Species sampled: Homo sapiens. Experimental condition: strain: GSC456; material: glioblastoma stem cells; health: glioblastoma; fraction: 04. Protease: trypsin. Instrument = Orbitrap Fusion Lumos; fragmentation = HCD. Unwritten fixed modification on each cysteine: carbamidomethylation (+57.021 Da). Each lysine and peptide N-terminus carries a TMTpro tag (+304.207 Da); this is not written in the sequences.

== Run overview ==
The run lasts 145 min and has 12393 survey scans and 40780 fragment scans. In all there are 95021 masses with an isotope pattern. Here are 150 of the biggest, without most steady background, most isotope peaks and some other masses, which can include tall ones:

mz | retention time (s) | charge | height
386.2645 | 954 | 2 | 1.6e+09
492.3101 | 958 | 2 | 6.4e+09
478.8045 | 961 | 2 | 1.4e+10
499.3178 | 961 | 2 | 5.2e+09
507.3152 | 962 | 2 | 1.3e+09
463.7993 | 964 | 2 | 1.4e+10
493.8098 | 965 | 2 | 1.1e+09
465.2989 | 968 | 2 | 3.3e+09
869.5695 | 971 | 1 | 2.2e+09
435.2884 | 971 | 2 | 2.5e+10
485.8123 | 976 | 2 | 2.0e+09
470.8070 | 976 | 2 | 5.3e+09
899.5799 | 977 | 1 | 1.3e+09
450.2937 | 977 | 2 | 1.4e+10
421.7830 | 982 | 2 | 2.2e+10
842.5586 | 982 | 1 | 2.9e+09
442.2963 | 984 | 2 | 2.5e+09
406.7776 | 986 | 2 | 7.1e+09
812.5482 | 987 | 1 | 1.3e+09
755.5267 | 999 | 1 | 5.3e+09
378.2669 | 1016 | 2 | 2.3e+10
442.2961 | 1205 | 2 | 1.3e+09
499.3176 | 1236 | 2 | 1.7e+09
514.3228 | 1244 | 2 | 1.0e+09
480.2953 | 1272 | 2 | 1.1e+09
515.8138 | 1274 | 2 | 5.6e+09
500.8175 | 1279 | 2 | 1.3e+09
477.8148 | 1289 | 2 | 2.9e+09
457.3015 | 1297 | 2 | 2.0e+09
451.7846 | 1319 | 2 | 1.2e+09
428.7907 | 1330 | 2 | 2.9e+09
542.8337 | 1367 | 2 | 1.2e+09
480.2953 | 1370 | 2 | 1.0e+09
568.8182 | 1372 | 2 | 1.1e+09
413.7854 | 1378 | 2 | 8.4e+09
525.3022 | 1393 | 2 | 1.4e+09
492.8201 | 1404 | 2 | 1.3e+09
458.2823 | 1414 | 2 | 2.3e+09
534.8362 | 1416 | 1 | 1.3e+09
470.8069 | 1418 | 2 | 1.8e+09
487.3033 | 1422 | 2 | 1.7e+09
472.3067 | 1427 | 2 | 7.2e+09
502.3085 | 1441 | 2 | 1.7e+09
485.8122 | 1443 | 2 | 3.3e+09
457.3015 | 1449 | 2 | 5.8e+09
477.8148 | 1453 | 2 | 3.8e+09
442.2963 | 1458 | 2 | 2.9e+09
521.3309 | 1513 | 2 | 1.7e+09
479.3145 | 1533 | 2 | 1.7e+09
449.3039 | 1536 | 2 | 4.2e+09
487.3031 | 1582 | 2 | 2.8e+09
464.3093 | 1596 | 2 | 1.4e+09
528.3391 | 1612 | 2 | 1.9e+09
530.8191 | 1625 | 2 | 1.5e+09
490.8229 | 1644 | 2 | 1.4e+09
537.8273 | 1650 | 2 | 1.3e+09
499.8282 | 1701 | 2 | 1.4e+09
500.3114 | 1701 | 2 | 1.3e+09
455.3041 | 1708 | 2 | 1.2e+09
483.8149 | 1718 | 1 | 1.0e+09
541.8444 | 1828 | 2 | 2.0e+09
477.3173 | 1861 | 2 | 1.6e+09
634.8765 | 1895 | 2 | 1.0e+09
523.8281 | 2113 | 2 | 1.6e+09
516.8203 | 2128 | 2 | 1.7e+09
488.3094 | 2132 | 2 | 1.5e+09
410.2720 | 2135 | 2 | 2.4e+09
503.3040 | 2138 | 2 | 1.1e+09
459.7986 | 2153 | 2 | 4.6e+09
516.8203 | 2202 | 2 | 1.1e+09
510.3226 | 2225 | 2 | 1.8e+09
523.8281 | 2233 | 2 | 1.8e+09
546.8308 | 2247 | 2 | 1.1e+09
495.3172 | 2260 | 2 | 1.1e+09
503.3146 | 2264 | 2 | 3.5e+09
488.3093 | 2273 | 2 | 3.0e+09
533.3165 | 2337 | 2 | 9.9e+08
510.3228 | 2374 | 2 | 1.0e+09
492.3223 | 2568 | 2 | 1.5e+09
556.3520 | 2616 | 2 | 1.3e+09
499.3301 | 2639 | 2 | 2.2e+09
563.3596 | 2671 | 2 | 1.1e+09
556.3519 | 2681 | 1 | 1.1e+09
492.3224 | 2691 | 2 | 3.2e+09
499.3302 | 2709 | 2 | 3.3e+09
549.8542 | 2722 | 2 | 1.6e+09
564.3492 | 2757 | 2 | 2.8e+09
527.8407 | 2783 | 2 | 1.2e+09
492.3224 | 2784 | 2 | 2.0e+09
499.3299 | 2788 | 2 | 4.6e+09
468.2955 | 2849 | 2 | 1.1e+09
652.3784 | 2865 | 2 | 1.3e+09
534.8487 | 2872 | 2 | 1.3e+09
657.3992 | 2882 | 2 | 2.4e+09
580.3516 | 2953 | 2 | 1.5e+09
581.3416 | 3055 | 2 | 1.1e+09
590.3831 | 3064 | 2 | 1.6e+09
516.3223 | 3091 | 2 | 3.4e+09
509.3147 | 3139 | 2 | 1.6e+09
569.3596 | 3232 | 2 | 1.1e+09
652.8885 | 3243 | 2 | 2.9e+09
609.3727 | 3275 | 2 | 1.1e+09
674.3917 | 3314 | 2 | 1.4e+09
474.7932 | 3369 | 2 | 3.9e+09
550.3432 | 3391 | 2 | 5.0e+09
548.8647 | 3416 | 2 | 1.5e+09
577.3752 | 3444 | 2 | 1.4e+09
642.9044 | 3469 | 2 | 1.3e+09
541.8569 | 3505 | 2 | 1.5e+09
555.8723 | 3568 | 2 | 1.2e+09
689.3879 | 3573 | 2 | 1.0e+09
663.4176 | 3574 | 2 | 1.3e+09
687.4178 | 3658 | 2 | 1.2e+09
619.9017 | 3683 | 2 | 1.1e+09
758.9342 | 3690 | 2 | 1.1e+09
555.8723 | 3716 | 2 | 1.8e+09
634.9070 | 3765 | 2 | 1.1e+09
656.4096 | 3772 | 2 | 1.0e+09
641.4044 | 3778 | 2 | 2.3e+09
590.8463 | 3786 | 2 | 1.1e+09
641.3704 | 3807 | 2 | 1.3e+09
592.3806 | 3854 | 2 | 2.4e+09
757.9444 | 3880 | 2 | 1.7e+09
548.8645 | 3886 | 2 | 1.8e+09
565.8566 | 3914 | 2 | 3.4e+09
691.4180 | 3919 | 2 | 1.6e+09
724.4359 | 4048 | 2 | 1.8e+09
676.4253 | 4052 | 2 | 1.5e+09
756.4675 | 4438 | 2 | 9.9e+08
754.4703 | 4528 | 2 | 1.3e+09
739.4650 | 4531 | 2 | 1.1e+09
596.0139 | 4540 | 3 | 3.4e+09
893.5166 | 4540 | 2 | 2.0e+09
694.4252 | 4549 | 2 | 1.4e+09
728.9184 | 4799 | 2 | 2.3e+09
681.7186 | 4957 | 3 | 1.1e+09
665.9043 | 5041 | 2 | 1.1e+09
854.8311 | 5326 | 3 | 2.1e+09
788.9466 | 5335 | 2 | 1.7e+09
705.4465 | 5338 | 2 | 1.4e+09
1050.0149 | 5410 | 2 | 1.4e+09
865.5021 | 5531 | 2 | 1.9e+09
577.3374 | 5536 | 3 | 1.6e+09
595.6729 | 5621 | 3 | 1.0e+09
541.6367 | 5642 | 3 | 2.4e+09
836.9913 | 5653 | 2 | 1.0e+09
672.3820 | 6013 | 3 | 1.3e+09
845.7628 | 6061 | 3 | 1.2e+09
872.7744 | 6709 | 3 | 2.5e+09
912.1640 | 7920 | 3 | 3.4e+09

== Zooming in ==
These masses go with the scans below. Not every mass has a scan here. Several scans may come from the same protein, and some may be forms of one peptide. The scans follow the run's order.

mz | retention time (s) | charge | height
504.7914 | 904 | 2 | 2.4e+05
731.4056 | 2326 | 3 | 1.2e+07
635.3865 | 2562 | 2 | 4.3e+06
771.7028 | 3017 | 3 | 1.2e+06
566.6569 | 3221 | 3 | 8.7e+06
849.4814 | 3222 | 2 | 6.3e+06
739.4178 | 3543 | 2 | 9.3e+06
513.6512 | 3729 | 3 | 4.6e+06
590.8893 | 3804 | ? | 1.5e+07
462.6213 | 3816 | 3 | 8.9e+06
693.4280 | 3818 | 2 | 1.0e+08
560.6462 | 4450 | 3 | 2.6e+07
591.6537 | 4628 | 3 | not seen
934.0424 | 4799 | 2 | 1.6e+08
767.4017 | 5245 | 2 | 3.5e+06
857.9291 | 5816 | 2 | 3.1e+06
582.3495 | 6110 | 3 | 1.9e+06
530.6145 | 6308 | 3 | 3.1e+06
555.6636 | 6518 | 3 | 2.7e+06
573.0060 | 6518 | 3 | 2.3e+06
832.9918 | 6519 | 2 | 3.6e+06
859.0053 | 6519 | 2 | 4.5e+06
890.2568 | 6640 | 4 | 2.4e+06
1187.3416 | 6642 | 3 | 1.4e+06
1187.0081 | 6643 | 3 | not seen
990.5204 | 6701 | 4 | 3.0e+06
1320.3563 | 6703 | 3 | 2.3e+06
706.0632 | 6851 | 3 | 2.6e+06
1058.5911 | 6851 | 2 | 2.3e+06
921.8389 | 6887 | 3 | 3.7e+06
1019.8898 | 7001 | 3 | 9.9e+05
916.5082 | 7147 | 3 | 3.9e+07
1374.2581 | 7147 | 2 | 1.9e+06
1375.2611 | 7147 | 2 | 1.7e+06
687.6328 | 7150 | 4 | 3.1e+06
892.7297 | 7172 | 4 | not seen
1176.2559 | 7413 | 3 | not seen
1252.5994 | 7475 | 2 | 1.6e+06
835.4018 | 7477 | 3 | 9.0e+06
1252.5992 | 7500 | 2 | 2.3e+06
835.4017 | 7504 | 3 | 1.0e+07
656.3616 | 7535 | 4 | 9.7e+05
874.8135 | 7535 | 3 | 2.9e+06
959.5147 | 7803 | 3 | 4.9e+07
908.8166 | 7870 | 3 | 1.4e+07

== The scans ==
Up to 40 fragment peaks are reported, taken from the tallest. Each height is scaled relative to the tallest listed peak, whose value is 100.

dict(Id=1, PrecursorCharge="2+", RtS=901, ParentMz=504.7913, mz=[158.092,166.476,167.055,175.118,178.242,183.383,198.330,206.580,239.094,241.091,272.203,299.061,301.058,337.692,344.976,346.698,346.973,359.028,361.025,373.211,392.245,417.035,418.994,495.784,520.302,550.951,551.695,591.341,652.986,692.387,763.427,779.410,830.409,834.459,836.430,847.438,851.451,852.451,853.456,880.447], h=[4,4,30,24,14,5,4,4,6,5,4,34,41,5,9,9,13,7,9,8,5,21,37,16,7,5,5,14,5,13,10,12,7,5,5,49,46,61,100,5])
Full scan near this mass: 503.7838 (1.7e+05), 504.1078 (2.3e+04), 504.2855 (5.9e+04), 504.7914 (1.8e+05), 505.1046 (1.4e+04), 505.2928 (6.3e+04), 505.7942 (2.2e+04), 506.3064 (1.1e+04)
Best hit: no peptide assigned

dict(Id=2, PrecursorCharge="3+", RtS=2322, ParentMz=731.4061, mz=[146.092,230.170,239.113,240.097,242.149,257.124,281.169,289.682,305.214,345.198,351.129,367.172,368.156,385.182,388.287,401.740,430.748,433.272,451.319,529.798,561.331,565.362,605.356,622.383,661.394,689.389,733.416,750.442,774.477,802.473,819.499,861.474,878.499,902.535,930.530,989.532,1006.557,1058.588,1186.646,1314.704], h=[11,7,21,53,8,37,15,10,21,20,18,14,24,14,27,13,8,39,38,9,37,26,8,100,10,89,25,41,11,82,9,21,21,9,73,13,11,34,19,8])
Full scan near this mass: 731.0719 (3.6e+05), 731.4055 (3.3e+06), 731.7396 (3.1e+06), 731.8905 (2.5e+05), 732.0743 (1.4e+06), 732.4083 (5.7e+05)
Best hit: QQQLQQQQQQGNK (0.99)
Protein: Microtubule cross-linking factor 3 (MTCL3, Q5TF21)
Fragment annotation: {"y3": 622.383, "b3": 689.389, "b4": 802.473, "b5": 930.530, "y4": 750.442, "b1": 433.272, "y1": 451.319, "b2": 561.331, "int(QQ)": 257.124, "b6": 1058.588, "y2": 565.362, "y4-NH3": 733.416, "y5": 878.499, "tag ion": 305.214, "y5-NH3": 861.474, "b7": 1186.646, "int(QQQ)": 385.182, "y6-NH3": 989.532, "a4": 774.477, "y6": 1006.557, "a3": 661.394, "a5": 902.535, "b8": 1314.704, "y3-NH3": 605.356, "int(QL)": 242.149}

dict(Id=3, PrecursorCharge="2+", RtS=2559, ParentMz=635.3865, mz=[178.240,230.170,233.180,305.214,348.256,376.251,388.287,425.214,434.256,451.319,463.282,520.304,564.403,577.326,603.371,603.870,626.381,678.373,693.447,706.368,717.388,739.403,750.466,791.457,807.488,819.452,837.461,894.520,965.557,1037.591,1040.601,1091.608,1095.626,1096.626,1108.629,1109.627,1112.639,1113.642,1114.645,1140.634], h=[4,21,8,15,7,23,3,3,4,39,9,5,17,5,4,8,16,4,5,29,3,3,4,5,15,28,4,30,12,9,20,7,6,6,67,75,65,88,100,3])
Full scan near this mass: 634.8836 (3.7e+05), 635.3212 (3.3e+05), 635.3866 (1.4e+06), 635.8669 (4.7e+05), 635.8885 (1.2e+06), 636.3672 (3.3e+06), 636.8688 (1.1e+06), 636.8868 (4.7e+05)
Best hit: ASGGEIK (0.99)
Protein: LIM domain and actin-binding protein 1 (LIMA1, Q9UHB6)
Fragment annotation: {"y1": 451.319, "y6": 894.520, "b5": 706.368, "b6": 819.452, "b1": 376.251, "y2": 564.403, "precursor-H2O²⁺": 626.381, "y5": 807.488, "tag ion": 305.214, "b2": 463.282, "a1": 348.256, "b4": 577.326, "b3": 520.304, "y3": 693.447, "a6": 791.457, "a5": 678.373, "y4": 750.466}

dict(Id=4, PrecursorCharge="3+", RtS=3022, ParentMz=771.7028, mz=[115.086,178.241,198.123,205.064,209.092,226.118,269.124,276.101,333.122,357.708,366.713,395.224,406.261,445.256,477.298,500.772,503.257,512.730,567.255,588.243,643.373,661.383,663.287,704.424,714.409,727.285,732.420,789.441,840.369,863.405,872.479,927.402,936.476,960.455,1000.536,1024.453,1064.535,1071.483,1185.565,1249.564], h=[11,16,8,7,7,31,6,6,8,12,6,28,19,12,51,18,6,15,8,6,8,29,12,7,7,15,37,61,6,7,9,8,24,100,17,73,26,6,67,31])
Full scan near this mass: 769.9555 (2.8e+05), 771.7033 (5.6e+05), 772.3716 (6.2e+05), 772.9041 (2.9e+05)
Best hit: TAPSAGM[+15.9949]QPQPSLCSSAM[+15.9949]R (0.99)
Protein: Calcium/calmodulin-dependent protein kinase type II subunit gamma (CAMK2G, Q13555)
Fragment annotation: {"y9-CH4SO": 960.455, "y9": 1024.453, "y11-CH4SO": 1185.565, "b6": 789.441, "b2": 477.298, "b5": 732.420, "int(QP)": 226.118, "y11": 1249.564, "b4": 661.383, "b8": 1064.535, "b7": 936.476, "b1": 406.261, "b8-CH4SO": 1000.536, "y6": 727.285, "y9²⁺": 512.730, "y6-CH4SO": 663.287, "b7-CH4SO": 872.479, "y5": 567.255, "int(QP-CO)": 198.123, "b4-H2O": 643.373, "int(GM[+15.9949]Q)": 333.122, "y8": 927.402, "b5-H2O": 714.409, "y8-CH4SO": 863.405, "a5": 704.424, "int(GM[+15.9949])": 205.064, "y5-CH4SO": 503.257, "int(M[+15.9949]Q)": 276.101, "y7": 840.369, "int(PSAGM[+15.9949]Q)": 588.243}

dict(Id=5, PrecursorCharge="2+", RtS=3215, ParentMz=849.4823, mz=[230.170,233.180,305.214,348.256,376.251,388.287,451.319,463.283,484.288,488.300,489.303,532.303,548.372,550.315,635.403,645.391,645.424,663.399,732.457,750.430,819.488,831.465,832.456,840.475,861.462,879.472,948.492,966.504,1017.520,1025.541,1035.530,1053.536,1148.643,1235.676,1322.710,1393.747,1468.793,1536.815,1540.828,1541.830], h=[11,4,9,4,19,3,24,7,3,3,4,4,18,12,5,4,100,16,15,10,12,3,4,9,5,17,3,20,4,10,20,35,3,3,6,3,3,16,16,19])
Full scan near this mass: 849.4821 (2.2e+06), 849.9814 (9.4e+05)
Best hit: ASSLSESSPPK (0.99)
Protein: LIM domain and actin-binding protein 1 (LIMA1, Q9UHB6)
Fragment annotation: {"y3": 645.424, "b8": 1053.536, "y1": 451.319, "b8-H2O": 1035.530, "b7": 966.504, "b1": 376.251, "y2": 548.372, "b6": 879.472, "b4": 663.399, "y4": 732.457, "y5": 819.488, "b3": 550.315, "a8": 1025.541, "b5": 750.430, "precursor-H2O²⁺": 840.475, "tag ion": 305.214, "b2": 463.283, "y10": 1322.710, "a4": 635.403, "b6-H2O": 861.462, "b4-H2O": 645.391, "a1": 348.256, "b3-H2O": 532.303, "y9": 1235.676, "b7-H2O": 948.492, "y8": 1148.643}

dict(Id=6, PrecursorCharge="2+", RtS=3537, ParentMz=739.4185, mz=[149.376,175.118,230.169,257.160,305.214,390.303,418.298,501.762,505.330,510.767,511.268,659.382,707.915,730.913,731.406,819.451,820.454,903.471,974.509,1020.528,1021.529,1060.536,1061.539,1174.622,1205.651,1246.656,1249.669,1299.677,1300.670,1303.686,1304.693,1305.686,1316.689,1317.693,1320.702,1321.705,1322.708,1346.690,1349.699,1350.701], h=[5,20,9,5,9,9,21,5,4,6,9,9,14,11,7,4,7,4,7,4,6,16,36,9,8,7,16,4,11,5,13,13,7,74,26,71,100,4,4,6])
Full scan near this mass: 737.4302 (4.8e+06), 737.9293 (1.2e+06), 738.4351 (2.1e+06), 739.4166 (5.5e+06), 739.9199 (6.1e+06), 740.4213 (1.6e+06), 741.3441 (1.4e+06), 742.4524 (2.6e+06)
Best hit: ISANENSLAVR (0.99)
Protein: LIM domain and actin-binding protein 1 (LIMA1, Q9UHB6)
Fragment annotation: {"b1": 418.298, "y1": 175.118, "y10": 1060.536, "a1": 390.303, "tag ion": 305.214, "y6": 659.382, "y2-NH3": 257.160, "b5": 819.451, "b2": 505.330, "b7": 1020.528}

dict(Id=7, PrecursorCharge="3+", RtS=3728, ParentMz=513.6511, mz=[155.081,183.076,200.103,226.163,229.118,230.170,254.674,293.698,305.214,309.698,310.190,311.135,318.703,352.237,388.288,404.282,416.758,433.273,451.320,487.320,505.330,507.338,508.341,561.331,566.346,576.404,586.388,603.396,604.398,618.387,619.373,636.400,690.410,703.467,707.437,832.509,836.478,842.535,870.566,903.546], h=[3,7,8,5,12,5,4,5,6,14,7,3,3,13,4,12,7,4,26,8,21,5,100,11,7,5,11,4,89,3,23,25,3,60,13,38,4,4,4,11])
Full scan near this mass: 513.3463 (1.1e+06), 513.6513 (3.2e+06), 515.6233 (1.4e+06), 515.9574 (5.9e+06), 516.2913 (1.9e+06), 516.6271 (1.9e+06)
Best hit: VTVVEAQGK (0.99)
Protein: RILP-like protein 1 (RILPL1, Q5EBL4)
Fragment annotation: {"y2": 508.341, "b3": 604.398, "b4": 703.467, "b5": 832.509, "y1": 451.320, "y3": 636.400, "y3-NH3": 619.373, "b2": 505.330, "y4": 707.437, "int(VE)": 229.118, "b1": 404.282, "b6": 903.546, "b3-H2O": 586.388, "int(AQ)": 200.103, "b2-H2O": 487.320, "y3-NH3²⁺": 310.190, "tag ion": 305.214, "a3": 576.404, "y1²⁺": 226.163, "y5": 836.478, "y2²⁺": 254.674, "y4-NH3": 690.410, "y3²⁺": 318.703, "y3-H2O": 618.387}

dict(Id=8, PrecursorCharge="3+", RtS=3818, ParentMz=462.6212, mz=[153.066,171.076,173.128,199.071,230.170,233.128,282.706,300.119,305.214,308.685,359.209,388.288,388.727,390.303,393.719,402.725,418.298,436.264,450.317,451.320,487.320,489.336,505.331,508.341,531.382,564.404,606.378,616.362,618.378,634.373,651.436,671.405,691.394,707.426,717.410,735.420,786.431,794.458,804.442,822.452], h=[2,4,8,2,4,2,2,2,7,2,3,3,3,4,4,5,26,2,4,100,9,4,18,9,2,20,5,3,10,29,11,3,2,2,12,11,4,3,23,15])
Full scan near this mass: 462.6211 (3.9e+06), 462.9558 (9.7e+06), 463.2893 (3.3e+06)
Best hit: LSETSIK (0.99)
Protein: LIM domain and actin-binding protein 1 (LIMA1, Q9UHB6)
Fragment annotation: {"y1": 451.320, "b3": 634.373, "b1": 418.298, "b5-H2O": 804.442, "y2": 564.404, "b2": 505.331, "b5": 822.452, "b4-H2O": 717.410, "b4": 735.420, "y3": 651.436, "b2-H2O": 487.320, "tag ion": 305.214, "a3": 606.378, "a1": 390.303, "b3-H2O": 616.362, "a5": 794.458, "y2²⁺": 282.706, "a4": 707.426}

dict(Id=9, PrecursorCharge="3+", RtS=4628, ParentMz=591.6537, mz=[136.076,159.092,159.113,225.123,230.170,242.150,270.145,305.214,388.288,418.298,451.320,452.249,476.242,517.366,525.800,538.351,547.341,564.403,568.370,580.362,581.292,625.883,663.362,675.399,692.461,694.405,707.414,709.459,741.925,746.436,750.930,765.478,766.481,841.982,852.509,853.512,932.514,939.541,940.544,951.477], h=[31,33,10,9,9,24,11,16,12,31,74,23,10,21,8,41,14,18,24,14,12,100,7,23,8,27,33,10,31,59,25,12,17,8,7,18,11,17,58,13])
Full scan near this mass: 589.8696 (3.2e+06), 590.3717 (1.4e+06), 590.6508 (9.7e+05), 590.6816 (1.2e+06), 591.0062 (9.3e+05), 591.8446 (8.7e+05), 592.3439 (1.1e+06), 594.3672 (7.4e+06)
Best hit: LEQAWM[+15.9949]NEK (0.99)
Protein: DNA replication complex GINS protein SLD5 (GINS4, Q9BRT9)
Fragment annotation: {"y1": 451.320, "b4": 746.436, "immonium W": 159.092, "b1": 418.298, "y3": 694.405, "b3": 675.399, "tag ion": 305.214, "b2": 547.341, "y2": 580.362, "b5": 932.514}

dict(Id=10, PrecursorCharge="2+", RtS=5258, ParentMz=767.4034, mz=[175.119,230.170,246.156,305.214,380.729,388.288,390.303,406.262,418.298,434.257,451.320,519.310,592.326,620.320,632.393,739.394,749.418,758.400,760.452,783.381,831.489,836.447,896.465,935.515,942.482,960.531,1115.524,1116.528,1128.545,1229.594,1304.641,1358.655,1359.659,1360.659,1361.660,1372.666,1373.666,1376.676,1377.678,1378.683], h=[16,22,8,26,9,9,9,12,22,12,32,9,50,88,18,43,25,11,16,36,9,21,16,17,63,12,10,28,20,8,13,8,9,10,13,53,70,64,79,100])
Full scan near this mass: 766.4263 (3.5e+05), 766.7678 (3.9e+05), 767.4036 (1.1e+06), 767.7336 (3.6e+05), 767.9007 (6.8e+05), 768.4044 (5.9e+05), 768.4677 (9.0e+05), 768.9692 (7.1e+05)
Best hit: TGEPFVFNYR (0.99)
Protein: Cotranscriptional regulator ARB2A (ARB2A, Q8WUF8)
Fragment annotation: {"y7": 942.482, "b3": 592.326, "tag ion": 305.214, "b5": 836.447, "y9": 1128.545, "b6": 935.515, "y1": 175.119, "b1": 406.262, "precursor-H2O²⁺": 758.400}

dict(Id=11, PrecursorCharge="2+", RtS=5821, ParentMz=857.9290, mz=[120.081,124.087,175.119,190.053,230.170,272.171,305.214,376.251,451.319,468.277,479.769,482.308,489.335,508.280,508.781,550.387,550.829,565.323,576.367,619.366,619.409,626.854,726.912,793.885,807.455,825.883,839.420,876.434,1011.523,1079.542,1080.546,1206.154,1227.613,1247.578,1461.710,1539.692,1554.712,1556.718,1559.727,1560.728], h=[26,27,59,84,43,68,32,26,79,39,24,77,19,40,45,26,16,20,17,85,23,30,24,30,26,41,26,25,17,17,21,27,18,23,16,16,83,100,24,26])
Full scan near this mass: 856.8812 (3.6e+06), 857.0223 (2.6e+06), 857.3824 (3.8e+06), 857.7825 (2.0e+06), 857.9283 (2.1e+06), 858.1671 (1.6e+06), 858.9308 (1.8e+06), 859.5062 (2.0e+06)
Best hit: unassigned

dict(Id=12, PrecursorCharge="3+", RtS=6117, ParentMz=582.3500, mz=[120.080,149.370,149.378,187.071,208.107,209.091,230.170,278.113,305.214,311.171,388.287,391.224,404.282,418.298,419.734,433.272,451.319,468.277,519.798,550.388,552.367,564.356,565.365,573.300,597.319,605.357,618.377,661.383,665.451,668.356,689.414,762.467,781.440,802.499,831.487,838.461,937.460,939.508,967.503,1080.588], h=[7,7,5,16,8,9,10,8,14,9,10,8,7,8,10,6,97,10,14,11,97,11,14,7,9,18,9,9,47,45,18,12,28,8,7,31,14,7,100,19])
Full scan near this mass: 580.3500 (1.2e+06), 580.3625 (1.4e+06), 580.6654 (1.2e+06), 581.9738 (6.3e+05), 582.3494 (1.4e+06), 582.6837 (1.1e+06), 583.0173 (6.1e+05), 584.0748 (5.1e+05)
Best hit: YEALGEIITK (0.99)
Protein: Cotranscriptional regulator ARB2A (ARB2A, Q8WUF8)
Fragment annotation: {"b6": 967.503, "y2": 552.367, "y1": 451.319, "y3": 665.451, "b3": 668.356, "b5": 838.461, "b4": 781.440, "b7": 1080.588, "int(GE)": 187.071, "tag ion": 305.214, "b1": 468.277, "b2": 597.319, "a6": 939.508}

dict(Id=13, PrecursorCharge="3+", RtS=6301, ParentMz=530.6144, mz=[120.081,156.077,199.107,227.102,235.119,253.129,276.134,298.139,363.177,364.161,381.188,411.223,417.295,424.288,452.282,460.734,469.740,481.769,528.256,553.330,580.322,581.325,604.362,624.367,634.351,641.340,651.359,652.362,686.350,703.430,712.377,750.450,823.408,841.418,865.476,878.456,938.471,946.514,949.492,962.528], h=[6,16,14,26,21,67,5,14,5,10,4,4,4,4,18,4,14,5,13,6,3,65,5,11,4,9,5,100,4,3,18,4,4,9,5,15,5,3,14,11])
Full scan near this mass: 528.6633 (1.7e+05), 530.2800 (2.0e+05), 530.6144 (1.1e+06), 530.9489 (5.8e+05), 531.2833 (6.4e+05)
Best hit: not identified

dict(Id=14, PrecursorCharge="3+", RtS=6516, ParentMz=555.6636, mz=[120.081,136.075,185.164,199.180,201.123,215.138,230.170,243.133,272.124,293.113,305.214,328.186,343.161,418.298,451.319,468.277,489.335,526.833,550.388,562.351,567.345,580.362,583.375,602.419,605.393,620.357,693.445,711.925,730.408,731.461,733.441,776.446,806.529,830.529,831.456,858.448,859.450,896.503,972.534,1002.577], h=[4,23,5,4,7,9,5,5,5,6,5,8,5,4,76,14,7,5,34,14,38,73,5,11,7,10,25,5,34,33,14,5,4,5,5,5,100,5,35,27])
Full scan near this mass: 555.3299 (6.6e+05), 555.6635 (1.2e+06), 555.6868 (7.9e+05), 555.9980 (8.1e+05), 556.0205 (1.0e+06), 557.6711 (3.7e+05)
Best hit: YVYELLEK (0.99)
Protein: Cotranscriptional regulator ARB2A (ARB2A, Q8WUF8)
Fragment annotation: {"b4": 859.450, "y1": 451.319, "y2": 580.362, "b2": 567.345, "b5": 972.534, "b3": 730.408, "y3": 693.445, "immonium Y": 136.075, "b1": 468.277, "y2-H2O": 562.351, "int(EL-CO)": 215.138, "int(YE)": 293.113, "int(EL)": 243.133, "a4": 831.456, "tag ion": 305.214, "y4": 806.529}

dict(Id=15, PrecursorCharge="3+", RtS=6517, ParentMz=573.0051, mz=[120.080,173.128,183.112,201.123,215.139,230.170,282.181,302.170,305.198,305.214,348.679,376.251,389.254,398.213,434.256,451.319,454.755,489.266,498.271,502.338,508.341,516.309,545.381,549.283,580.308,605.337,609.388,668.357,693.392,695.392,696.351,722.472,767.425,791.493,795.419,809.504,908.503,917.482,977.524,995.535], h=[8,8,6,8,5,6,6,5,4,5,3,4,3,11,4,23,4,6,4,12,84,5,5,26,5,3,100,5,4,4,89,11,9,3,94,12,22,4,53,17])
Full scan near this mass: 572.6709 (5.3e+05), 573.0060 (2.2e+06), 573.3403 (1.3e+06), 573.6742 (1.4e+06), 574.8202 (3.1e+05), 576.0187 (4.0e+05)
Best hit: EDFVLSITGK (0.99)
Protein: Nuclear factor 1 C-type (NFIC, P08651)
Fragment annotation: {"y3": 609.388, "b4": 795.419, "b3": 696.351, "y2": 508.341, "b6-H2O": 977.524, "b2": 549.283, "y1": 451.319, "b5": 908.503, "b6": 995.535, "y5": 809.504, "y4": 722.472, "a4": 767.425, "int(LS-CO)": 173.128, "int(LS)": 201.123, "immonium F": 120.080, "int(LS-H2O)": 183.112, "int(SIT)": 302.170, "tag ion": 305.214, "a3": 668.357, "int(IT)": 215.139, "y3²⁺": 305.198, "b1": 434.256, "y5-H2O": 791.493}

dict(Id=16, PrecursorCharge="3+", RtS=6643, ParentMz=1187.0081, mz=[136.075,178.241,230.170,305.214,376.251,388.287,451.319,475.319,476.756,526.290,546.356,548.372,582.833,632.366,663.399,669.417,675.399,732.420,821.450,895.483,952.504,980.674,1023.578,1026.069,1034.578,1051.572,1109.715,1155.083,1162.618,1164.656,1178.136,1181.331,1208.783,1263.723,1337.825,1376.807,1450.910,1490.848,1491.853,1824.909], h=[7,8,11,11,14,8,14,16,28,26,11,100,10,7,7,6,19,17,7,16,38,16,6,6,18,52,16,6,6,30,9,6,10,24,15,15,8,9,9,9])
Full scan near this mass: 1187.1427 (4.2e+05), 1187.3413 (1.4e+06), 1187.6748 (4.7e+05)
Best hit: AVAEGYGVIVLNPNENYIEVEKPK as its M+1 isotope (0.99)
Protein: Cotranscriptional regulator ARB2A (ARB2A, Q8WUF8)
Fragment annotation: {"y2": 548.372, "b8": 1051.572, "b7": 952.504, "b9": 1164.656, "b10": 1263.723, "b4": 675.399, "y12²⁺": 1034.578, "b5": 732.420, "b6": 895.483, "y4": 1109.715, "y3": 980.674, "b2": 475.319, "y6": 1337.825, "b11": 1376.807, "y1": 451.319, "b1": 376.251, "b3": 546.356, "tag ion": 305.214, "y5": 1208.783, "b12 13C": 1491.853, "b12": 1490.848, "y7": 1450.910, "immonium Y": 136.075, "y6²⁺": 669.417, "a8": 1023.578, "y12-NH3²⁺": 1026.069}

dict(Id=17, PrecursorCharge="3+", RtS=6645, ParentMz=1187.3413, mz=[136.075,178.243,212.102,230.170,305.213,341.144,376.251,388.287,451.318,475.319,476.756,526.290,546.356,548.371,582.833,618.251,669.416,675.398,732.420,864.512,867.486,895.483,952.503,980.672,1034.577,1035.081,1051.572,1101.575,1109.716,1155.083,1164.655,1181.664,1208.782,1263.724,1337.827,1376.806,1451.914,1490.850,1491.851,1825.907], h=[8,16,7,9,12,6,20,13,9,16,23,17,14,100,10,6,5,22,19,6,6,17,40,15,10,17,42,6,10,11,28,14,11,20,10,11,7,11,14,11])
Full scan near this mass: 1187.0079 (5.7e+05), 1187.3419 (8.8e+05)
Best hit: AVAEGYGVIVLNPNENYIEVEKPK as its M+2 isotope (0.99)
Protein: Cotranscriptional regulator ARB2A (ARB2A, Q8WUF8)
Fragment annotation: {"y2": 548.371, "b8": 1051.572, "b7": 952.503, "b9": 1164.655, "b4": 675.398, "b10": 1263.724, "b1": 376.251, "b5": 732.420, "b6": 895.483, "y12²⁺ 13C": 1035.081, "b2": 475.319, "y3": 980.672, "b12 13C": 1491.851, "b3": 546.356, "tag ion": 305.213, "b12": 1490.850, "y5": 1208.782, "b11": 1376.806, "y4": 1109.716, "y12²⁺": 1034.577, "y6": 1337.827, "y1": 451.318, "immonium Y": 136.075, "int(NP)": 212.102, "int(PNENY)": 618.251, "int(PNE)": 341.144, "y9²⁺": 864.512, "a6": 867.486, "y6²⁺": 669.416}

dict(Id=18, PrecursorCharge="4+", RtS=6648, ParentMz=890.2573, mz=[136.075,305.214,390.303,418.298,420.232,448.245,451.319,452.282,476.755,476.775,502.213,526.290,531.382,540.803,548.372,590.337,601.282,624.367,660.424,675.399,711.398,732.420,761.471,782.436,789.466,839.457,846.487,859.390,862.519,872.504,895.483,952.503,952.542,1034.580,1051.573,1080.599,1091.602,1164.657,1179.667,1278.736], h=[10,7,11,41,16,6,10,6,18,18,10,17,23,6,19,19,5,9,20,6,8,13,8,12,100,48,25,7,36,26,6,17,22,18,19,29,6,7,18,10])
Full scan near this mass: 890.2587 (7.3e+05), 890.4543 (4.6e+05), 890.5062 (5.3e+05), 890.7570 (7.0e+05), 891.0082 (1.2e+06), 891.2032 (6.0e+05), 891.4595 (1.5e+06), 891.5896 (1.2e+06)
Best hit: AVAEGYGVIVLNPNENYIEVEKPK (0.90)
Protein: Cotranscriptional regulator ARB2A (ARB2A, Q8WUF8)
Fragment annotation: {"y2": 548.372, "b8": 1051.573, "y12²⁺": 1034.580, "b7": 952.503, "b5": 732.420, "y1": 451.319, "immonium Y": 136.075, "b9": 1164.657, "tag ion": 305.214, "b6": 895.483, "y13²⁺": 1091.602, "b4": 675.399}

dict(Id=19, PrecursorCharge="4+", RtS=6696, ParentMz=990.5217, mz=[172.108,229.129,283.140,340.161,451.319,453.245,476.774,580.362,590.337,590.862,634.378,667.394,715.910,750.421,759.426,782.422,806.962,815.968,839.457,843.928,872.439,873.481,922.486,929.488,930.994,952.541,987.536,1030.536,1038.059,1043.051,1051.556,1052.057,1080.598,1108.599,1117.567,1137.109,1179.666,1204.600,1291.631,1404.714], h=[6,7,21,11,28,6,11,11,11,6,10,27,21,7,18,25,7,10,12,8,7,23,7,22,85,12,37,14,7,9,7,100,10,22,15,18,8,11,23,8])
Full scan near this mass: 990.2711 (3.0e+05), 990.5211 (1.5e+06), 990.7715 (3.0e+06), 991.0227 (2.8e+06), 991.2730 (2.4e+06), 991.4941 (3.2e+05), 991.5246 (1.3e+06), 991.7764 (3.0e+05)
Best hit: KISENSYSLDDLEIGPGQLSSSTFDSEK (0.99)
Protein: LIM domain and actin-binding protein 1 (LIMA1, Q9UHB6)
Fragment annotation: {"b13²⁺": 1052.057, "b11²⁺": 930.994, "b12²⁺": 987.536, "y1": 451.319, "y3": 667.394, "y4": 782.422, "b10²⁺": 873.481, "y9": 1291.631, "b14²⁺": 1108.599, "y5": 929.488, "int(PGQ)": 283.140, "b7²⁺": 715.910, "b8²⁺": 759.426, "b15²⁺": 1137.109, "y7": 1117.567, "y6": 1030.536, "y2": 580.362, "y8": 1204.600, "int(GPGQ)": 340.161, "b6²⁺": 634.378, "b9²⁺": 815.968, "b13-H2O²⁺": 1043.051, "y10": 1404.714, "y13²⁺": 843.928, "b9-H2O²⁺": 806.962, "y14²⁺": 872.439, "b8-H2O²⁺": 750.421, "b11-NH3²⁺": 922.486, "b5²⁺": 590.862}

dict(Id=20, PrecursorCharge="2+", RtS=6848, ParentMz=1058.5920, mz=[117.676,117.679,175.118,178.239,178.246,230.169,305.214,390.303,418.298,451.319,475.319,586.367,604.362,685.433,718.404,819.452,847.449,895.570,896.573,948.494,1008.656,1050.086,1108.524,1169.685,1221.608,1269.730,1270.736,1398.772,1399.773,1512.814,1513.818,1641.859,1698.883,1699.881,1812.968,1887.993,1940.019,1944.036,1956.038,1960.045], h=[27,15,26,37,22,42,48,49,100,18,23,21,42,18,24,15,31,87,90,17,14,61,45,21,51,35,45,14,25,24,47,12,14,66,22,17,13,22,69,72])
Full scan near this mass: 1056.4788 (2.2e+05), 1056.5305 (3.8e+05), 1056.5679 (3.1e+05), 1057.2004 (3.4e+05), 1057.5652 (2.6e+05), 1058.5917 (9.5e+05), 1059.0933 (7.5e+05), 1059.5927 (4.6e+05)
Best hit: LGENETCIPIVAGIVAR (0.99)
Protein: Mitochondrial glutathione transporter SLC25A40 (SLC25A40, Q8TBP6)
Fragment annotation: {"b1": 418.298, "y9 13C": 896.573, "y9": 895.570, "precursor-NH3²⁺": 1050.086, "b8": 1221.608, "a1": 390.303, "tag ion": 305.214, "b7": 1108.524, "y12 13C": 1270.736, "b3": 604.362, "y12": 1269.730, "b5": 847.449, "y1": 175.118, "b4": 718.404, "y14": 1512.814, "b2": 475.319, "y6": 586.367, "y7": 685.433, "b6": 948.494, "a5": 819.452, "y16": 1698.883, "y13": 1398.772, "y10": 1008.656, "y15": 1641.859}

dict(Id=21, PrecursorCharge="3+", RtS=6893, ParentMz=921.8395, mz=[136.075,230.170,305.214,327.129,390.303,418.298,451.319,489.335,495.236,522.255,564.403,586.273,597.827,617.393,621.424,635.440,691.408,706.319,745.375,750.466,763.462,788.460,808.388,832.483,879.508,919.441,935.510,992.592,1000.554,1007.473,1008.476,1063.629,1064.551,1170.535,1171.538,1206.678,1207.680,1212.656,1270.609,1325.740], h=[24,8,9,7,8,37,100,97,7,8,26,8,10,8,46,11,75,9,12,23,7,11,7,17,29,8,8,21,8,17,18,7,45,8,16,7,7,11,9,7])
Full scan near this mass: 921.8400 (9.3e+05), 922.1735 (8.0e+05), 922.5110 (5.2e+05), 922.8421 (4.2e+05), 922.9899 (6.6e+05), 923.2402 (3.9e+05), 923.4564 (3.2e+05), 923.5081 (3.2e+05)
Best hit: IAW[+15.9949]PPPTELGSSGSALEEGIK (0.90)
Protein: LIM domain and actin-binding protein 1 (LIMA1, Q9UHB6)
Fragment annotation: {"y1": 451.319, "b2": 489.335, "b3": 691.408, "y3": 621.424, "b1": 418.298, "y5": 879.508, "y2": 564.403, "y4": 750.466, "y6": 992.592, "b8": 1212.656, "b4": 788.460, "tag ion": 305.214, "int(PPPTE)": 522.255, "a1": 390.303, "y9": 1207.680, "y7": 1063.629, "b9": 1325.740}

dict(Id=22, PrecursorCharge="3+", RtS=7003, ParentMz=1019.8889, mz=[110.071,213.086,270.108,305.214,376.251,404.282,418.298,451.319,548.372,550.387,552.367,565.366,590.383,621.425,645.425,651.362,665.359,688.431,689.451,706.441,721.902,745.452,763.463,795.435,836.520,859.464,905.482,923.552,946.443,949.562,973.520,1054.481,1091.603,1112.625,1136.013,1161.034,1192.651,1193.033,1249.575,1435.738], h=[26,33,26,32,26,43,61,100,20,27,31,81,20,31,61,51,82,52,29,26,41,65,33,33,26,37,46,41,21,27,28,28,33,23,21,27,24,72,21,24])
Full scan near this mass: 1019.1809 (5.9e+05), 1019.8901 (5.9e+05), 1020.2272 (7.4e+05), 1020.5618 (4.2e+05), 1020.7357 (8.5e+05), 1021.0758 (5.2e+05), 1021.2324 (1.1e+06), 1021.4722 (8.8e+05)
Best hit: AITVFSPDGHLFQVEYAQEAVK (0.99)
Protein: Proteasome subunit alpha type-7 (PSMA7, O14818) (or a close relative)
Fragment annotation: {"y1": 451.319, "b10²⁺": 665.359, "b11²⁺": 721.902, "b6": 923.552, "b13²⁺": 859.464, "b12²⁺": 795.435, "int(PD)": 213.086, "tag ion": 305.214, "y3": 621.425, "b4": 689.451, "b15²⁺": 973.520, "y2": 550.387, "y6": 949.562, "b1": 376.251, "b5": 836.520, "int(PDG)": 270.108, "immonium H": 110.071, "b9": 1192.651, "y7": 1112.625, "b3": 590.383}

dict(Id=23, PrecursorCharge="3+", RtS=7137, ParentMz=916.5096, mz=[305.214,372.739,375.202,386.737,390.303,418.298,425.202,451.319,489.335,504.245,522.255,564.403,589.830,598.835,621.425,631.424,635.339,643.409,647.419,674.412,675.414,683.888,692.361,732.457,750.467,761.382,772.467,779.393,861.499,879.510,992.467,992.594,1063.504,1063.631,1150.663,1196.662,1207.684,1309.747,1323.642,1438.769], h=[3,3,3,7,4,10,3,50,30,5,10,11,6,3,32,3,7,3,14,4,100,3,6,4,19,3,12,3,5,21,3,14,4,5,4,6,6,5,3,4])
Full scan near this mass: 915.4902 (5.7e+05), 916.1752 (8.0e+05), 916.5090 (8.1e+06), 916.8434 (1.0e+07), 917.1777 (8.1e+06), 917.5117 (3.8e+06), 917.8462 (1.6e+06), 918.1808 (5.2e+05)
Against scan 21, this peptide measures about 15.99 Da lighter. The peaks in common include that scan's y1, y2, y3, y4, y5, y6, y7 and y9. Shifted by that mass: scan 21's b3 to 675.414, b4 to 772.467, b8 to 1196.662, b9 to 1309.747.
Best hit: IAWPPPTELGSSGSALEEGIK (0.99)
Protein: LIM domain and actin-binding protein 1 (LIMA1, Q9UHB6)
Fragment annotation: {"b3": 675.414, "y1": 451.319, "y3": 621.425, "b2": 489.335, "y5": 879.510, "y4": 750.467, "a3": 647.419, "y6": 992.594, "b4": 772.467, "y2": 564.403, "b1": 418.298, "int(PPPTE)": 522.255, "int(PPPTEL)": 635.339, "b8": 1196.662, "y9": 1207.684, "y5-H2O": 861.499, "y7": 1063.631, "b9": 1309.747, "a1": 390.303, "y8": 1150.663, "y4-H2O": 732.457, "y12": 1438.769, "tag ion": 305.214, "int(PPTE)": 425.202}

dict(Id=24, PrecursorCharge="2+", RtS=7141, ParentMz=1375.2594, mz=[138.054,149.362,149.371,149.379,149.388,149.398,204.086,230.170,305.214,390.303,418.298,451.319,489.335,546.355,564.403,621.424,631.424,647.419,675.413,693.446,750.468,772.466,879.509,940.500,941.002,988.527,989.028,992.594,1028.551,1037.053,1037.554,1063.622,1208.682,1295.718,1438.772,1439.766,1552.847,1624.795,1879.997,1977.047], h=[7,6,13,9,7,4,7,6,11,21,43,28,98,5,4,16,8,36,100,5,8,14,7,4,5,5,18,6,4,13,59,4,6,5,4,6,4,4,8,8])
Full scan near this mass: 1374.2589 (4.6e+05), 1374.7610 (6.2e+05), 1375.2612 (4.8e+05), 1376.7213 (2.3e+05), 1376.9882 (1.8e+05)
Best hit: IAWPPPTELGSSGSALEEGIK as its M+2 isotope (0.99)
Protein: LIM domain and actin-binding protein 1 (LIMA1, Q9UHB6)
Fragment annotation: {"b3": 675.413, "b2": 489.335, "y18²⁺ 13C": 1037.554, "b1": 418.298, "a3": 647.419, "y1": 451.319, "a1": 390.303, "y17²⁺ 13C": 989.028, "y3": 621.424, "b4": 772.466, "y18²⁺": 1037.053, "tag ion": 305.214, "y4": 750.468, "y5": 879.509, "y6": 992.594, "y12 13C": 1439.766, "y17²⁺": 988.527, "y7": 1063.622, "y12": 1438.772, "y2": 564.403}

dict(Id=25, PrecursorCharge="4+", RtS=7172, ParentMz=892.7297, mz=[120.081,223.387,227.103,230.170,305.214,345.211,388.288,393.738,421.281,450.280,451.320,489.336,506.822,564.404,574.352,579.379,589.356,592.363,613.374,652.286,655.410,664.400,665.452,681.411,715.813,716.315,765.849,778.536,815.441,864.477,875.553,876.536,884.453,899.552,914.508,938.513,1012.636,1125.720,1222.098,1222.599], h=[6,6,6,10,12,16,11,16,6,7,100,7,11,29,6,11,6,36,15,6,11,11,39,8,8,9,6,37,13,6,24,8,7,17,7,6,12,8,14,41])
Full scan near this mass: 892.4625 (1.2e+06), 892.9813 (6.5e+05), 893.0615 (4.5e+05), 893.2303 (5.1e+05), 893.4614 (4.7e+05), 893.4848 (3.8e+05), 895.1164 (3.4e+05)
Best hit: SSLPPLLIPPSENLGPHEEDQVVCGFK (0.90)
Protein: ERBB receptor feedback inhibitor 1 (ERRFI1, Q9UJM3)
Fragment annotation: {"y1": 451.320, "b3": 592.363, "b6": 899.552, "y19²⁺": 1222.098, "y4": 815.441, "b7": 1012.636, "tag ion": 305.214, "y3": 655.410, "b8": 1125.720, "y5": 914.508, "immonium F": 120.081, "int(LPPL)": 421.281, "b3-H2O": 574.352}

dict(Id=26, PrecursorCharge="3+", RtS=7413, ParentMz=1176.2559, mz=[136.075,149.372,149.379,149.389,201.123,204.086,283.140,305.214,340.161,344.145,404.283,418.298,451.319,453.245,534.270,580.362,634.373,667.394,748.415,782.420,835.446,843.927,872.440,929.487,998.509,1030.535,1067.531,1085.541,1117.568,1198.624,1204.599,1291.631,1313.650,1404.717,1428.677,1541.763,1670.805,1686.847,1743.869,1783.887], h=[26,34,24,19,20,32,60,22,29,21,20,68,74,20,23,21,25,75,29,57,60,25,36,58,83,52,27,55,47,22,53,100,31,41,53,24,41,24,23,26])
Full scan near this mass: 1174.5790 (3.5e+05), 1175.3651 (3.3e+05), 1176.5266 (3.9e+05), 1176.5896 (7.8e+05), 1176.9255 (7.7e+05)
Relative to scan 19, this peptide measures about 432.31 Da lighter. Shared peaks include that scan's y5, y6, y7, y8, y9, y10, y13²⁺ and y14²⁺.
Best hit: ISENSYSLDDLEIGPGQLSSSTFDSEK (0.99)
Protein: LIM domain and actin-binding protein 1 (LIMA1, Q9UHB6)
Fragment annotation: {"y9": 1291.631, "b6": 998.509, "y3": 667.394, "y1": 451.319, "b1": 418.298, "b5": 835.446, "int(PGQ)": 283.140, "y5": 929.487, "y4": 782.420, "b7": 1085.541, "b10": 1428.677, "y8": 1204.599, "y6": 1030.535, "y7": 1117.568, "b12": 1670.805, "y10": 1404.717, "y14²⁺": 872.440, "b9": 1313.650, "int(GPGQ)": 340.161, "b4": 748.415, "b7-H2O": 1067.531, "b13": 1783.887, "immonium Y": 136.075, "b3": 634.373, "y13²⁺": 843.927, "b11": 1541.763, "y13": 1686.847, "y14": 1743.869, "tag ion": 305.214, "b8": 1198.624, "int(LDD)": 344.145, "y2": 580.362, "int(SL)": 201.123}

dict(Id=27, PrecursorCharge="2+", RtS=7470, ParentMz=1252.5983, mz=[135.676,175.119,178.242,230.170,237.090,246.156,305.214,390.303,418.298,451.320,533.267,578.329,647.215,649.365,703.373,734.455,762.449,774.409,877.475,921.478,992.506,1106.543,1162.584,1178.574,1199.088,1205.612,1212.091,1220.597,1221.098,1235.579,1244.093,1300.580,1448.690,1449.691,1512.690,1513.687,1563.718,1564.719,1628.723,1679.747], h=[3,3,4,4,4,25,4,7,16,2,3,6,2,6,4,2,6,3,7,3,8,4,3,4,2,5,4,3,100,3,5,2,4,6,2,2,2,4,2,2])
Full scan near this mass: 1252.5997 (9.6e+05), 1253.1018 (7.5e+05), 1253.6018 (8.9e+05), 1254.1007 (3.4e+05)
Best hit: ICALDDNVCM[+15.9949]AFAGLTADAR (0.99)
Protein: Proteasome subunit alpha type-7 (PSMA7, O14818)
Fragment annotation: {"y2": 246.156, "b1": 418.298, "b6": 992.506, "a1": 390.303, "b5": 877.475, "b4": 762.449, "b2": 578.329, "b3": 649.365, "y14-CH4SO 13C": 1449.691, "precursor-NH3²⁺": 1244.093, "b8": 1205.612, "y7": 703.373, "tag ion": 305.214, "b7": 1106.543, "y15-CH4SO 13C": 1564.719, "y14-CH4SO": 1448.690, "y8": 774.409, "y12-CH4SO": 1235.579, "y9": 921.478, "y5": 533.267, "precursor-CH4SO²⁺": 1220.597, "y1": 175.119, "y15-CH4SO": 1563.718, "b10 13C": 1513.687, "b10": 1512.690, "a4": 734.455}

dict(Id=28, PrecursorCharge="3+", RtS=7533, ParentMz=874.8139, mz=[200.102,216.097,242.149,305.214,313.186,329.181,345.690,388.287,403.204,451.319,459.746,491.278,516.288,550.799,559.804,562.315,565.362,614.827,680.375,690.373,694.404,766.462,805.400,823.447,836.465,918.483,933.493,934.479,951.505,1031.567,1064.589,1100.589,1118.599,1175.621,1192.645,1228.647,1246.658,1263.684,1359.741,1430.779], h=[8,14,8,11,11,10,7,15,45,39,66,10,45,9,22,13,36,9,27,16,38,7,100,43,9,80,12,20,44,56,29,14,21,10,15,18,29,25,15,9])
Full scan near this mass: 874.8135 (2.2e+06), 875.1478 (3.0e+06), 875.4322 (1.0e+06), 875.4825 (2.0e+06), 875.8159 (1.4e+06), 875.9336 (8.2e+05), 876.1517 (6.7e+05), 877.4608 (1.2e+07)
Best hit: GEAQDLLSQIAQLQEENK (0.99)
Protein: RILP-like protein 1 (RILPL1, Q5EBL4)
Fragment annotation: {"b5": 805.400, "b6": 918.483, "b7": 1031.567, "y5": 951.505, "y4": 823.447, "y1": 451.319, "y3": 694.404, "y2": 565.362, "y6": 1064.589, "b9": 1246.658, "y9-NH3²⁺": 680.375, "y8": 1263.684, "b8": 1118.599, "y5-NH3": 934.479, "b9-H2O": 1228.647, "b4": 690.373, "b10": 1359.741, "y7": 1192.645, "b8-H2O": 1100.589, "int(SQ)": 216.097, "b3": 562.315, "y5-H2O": 933.493, "int(QIA)": 313.186, "tag ion": 305.214, "b2": 491.278, "int(LSQ)": 329.181, "y7-NH3": 1175.621, "b11": 1430.779, "int(QI)": 242.149, "int(AQ)": 200.102}

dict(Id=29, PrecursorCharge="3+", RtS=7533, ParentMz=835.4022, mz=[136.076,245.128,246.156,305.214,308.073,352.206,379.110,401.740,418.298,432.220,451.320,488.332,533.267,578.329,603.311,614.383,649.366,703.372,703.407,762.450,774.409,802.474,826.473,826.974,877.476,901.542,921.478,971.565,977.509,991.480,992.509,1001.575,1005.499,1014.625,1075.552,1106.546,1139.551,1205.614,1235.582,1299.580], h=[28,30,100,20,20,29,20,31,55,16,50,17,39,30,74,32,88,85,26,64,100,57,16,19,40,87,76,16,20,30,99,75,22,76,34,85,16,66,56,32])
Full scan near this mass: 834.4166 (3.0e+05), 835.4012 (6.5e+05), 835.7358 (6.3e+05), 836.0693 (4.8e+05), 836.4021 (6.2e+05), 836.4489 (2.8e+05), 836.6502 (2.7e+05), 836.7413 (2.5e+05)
Same neutral mass as scan 27, at another charge. The peaks in common include that scan's b6, b7, b8, y2, y5, y7, y8 and y9.
Best hit: ICALDDNVCM[+15.9949]AFAGLTADAR (0.99)
Protein: Proteasome subunit alpha type-7 (PSMA7, O14818)
Fragment annotation: {"y2": 246.156, "y8": 774.409, "b6": 992.509, "b3": 649.366, "y7": 703.372, "b7": 1106.546, "y9": 921.478, "b8": 1205.614, "b4": 762.450, "y12-CH4SO": 1235.582, "b1": 418.298, "b5": 877.476, "y5": 533.267, "y11-CH4SO": 1075.552, "y12": 1299.580, "b2": 578.329, "int(CM[+15.9949]A)": 379.110, "tag ion": 305.214, "int(CM[+15.9949])": 308.073, "y11": 1139.551, "y4": 432.220}

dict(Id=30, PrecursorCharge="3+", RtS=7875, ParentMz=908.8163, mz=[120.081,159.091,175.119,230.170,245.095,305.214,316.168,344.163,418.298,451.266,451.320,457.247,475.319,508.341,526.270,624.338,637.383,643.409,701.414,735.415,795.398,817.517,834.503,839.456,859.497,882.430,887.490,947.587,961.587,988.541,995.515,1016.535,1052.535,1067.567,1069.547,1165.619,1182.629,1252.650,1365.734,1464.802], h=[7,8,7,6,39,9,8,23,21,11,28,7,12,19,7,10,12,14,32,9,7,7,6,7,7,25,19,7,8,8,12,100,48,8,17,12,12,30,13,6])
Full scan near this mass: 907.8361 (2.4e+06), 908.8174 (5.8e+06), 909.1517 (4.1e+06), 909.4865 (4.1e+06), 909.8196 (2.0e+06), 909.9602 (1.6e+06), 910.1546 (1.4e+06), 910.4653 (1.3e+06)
Best hit: LGPEWEPM[+15.9949]VLSLGLSQTDIYR (0.99)
Protein: Death domain-containing protein CRADD (CRADD, P78560)
Fragment annotation: {"b6": 1016.535, "y9": 1052.535, "int(PM[+15.9949])": 245.095, "b4": 701.414, "y11": 1252.650, "y7": 882.430, "int(PM[+15.9949]V)": 344.163, "b1": 418.298, "b5": 887.490, "y12": 1365.734, "y10": 1165.619, "b2": 475.319, "y8": 995.515, "y3": 451.266, "tag ion": 305.214, "a6": 988.541, "immonium W": 159.091, "y1": 175.119, "y6": 795.398, "int(PM[+15.9949]VL)": 457.247, "a5": 859.497, "y13": 1464.802}

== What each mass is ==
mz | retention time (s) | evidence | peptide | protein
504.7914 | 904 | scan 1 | unassigned | -
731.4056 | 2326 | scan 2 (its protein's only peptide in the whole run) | QQQLQQQQQQGNK | MTCL3 (rests on one peptide)
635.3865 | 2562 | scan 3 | ASGGEIK | LIMA1
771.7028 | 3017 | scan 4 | TAPSAGM[+15.9949]QPQPSLCSSAM[+15.9949]R | CAMK2G
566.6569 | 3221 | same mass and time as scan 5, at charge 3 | ASSLSESSPPK | LIMA1
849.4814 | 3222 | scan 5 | ASSLSESSPPK | LIMA1
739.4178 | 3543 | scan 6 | ISANENSLAVR | LIMA1
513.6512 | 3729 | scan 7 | VTVVEAQGK | RILPL1
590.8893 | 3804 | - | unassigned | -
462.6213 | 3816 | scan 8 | LSETSIK | LIMA1
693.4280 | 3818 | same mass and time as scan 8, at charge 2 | LSETSIK | LIMA1
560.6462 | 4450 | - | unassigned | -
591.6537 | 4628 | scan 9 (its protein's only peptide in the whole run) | LEQAWM[+15.9949]NEK | GINS4 (rests on one peptide)
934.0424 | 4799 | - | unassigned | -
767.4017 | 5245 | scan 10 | TGEPFVFNYR | ARB2A
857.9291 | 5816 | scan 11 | unassigned | -
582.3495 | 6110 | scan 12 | YEALGEIITK | ARB2A
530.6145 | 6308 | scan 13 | unassigned | -
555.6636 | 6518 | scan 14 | YVYELLEK | ARB2A
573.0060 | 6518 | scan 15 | EDFVLSITGK | NFIC
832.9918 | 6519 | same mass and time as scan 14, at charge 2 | YVYELLEK | ARB2A
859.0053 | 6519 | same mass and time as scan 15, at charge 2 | EDFVLSITGK | NFIC
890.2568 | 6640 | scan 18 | AVAEGYGVIVLNPNENYIEVEKPK | ARB2A
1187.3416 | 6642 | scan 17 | AVAEGYGVIVLNPNENYIEVEKPK as its M+2 isotope | ARB2A
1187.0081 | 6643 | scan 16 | AVAEGYGVIVLNPNENYIEVEKPK as its M+1 isotope | ARB2A
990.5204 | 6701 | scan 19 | KISENSYSLDDLEIGPGQLSSSTFDSEK | LIMA1
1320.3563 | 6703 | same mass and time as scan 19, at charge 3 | KISENSYSLDDLEIGPGQLSSSTFDSEK | LIMA1
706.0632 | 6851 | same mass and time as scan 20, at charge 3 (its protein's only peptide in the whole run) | LGENETCIPIVAGIVAR | SLC25A40 (rests on one peptide)
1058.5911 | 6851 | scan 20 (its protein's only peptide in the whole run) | LGENETCIPIVAGIVAR | SLC25A40 (rests on one peptide)
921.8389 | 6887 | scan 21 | IAW[+15.9949]PPPTELGSSGSALEEGIK | LIMA1
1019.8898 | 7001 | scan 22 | AITVFSPDGHLFQVEYAQEAVK | PSMA7 (or a close relative)
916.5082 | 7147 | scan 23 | IAWPPPTELGSSGSALEEGIK | LIMA1
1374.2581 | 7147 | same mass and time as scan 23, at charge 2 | IAWPPPTELGSSGSALEEGIK | LIMA1
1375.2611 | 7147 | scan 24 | IAWPPPTELGSSGSALEEGIK as its M+2 isotope | LIMA1
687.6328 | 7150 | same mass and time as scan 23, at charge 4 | IAWPPPTELGSSGSALEEGIK | LIMA1
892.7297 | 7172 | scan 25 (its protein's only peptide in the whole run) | SSLPPLLIPPSENLGPHEEDQVVCGFK | ERRFI1 (rests on one peptide)
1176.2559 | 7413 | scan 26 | ISENSYSLDDLEIGPGQLSSSTFDSEK | LIMA1
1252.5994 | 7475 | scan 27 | ICALDDNVCM[+15.9949]AFAGLTADAR | PSMA7
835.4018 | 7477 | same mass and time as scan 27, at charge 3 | ICALDDNVCM[+15.9949]AFAGLTADAR | PSMA7
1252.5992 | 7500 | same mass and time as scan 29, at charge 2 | ICALDDNVCM[+15.9949]AFAGLTADAR | PSMA7
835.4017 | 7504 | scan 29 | ICALDDNVCM[+15.9949]AFAGLTADAR | PSMA7
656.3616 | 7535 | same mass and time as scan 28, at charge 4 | GEAQDLLSQIAQLQEENK | RILPL1
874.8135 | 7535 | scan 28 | GEAQDLLSQIAQLQEENK | RILPL1
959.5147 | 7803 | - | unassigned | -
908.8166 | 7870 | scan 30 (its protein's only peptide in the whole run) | LGPEWEPM[+15.9949]VLSLGLSQTDIYR | CRADD (rests on one peptide)

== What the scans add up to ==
- Scans 3, 5, 6, 8, 19, 21, 23, 24 and 26: 7 peptides of LIM domain and actin-binding protein 1 (LIMA1, Q9UHB6). These scans cover residues 223-250, 262-268, 293-299, 325-335, 367-377 and 530-550 of its 759 residues.
- Scans 7 and 28: 2 peptides of RILP-like protein 1 (RILPL1, Q5EBL4). These scans cover residues 114-131 and 212-220 of its 403 residues.
- Scans 10, 12, 14, 16, 17 and 18: 4 peptides of Cotranscriptional regulator ARB2A (ARB2A, Q8WUF8). These scans cover residues 78-87, 98-115 and 187-210 of its 416 residues.
- Scans 22, 27 and 29: 2 peptides of Proteasome subunit alpha type-7 (PSMA7, O14818). These scans cover residues 6-27 and 62-81 of its 248 residues. 1 of the peptides could also come from a close relative.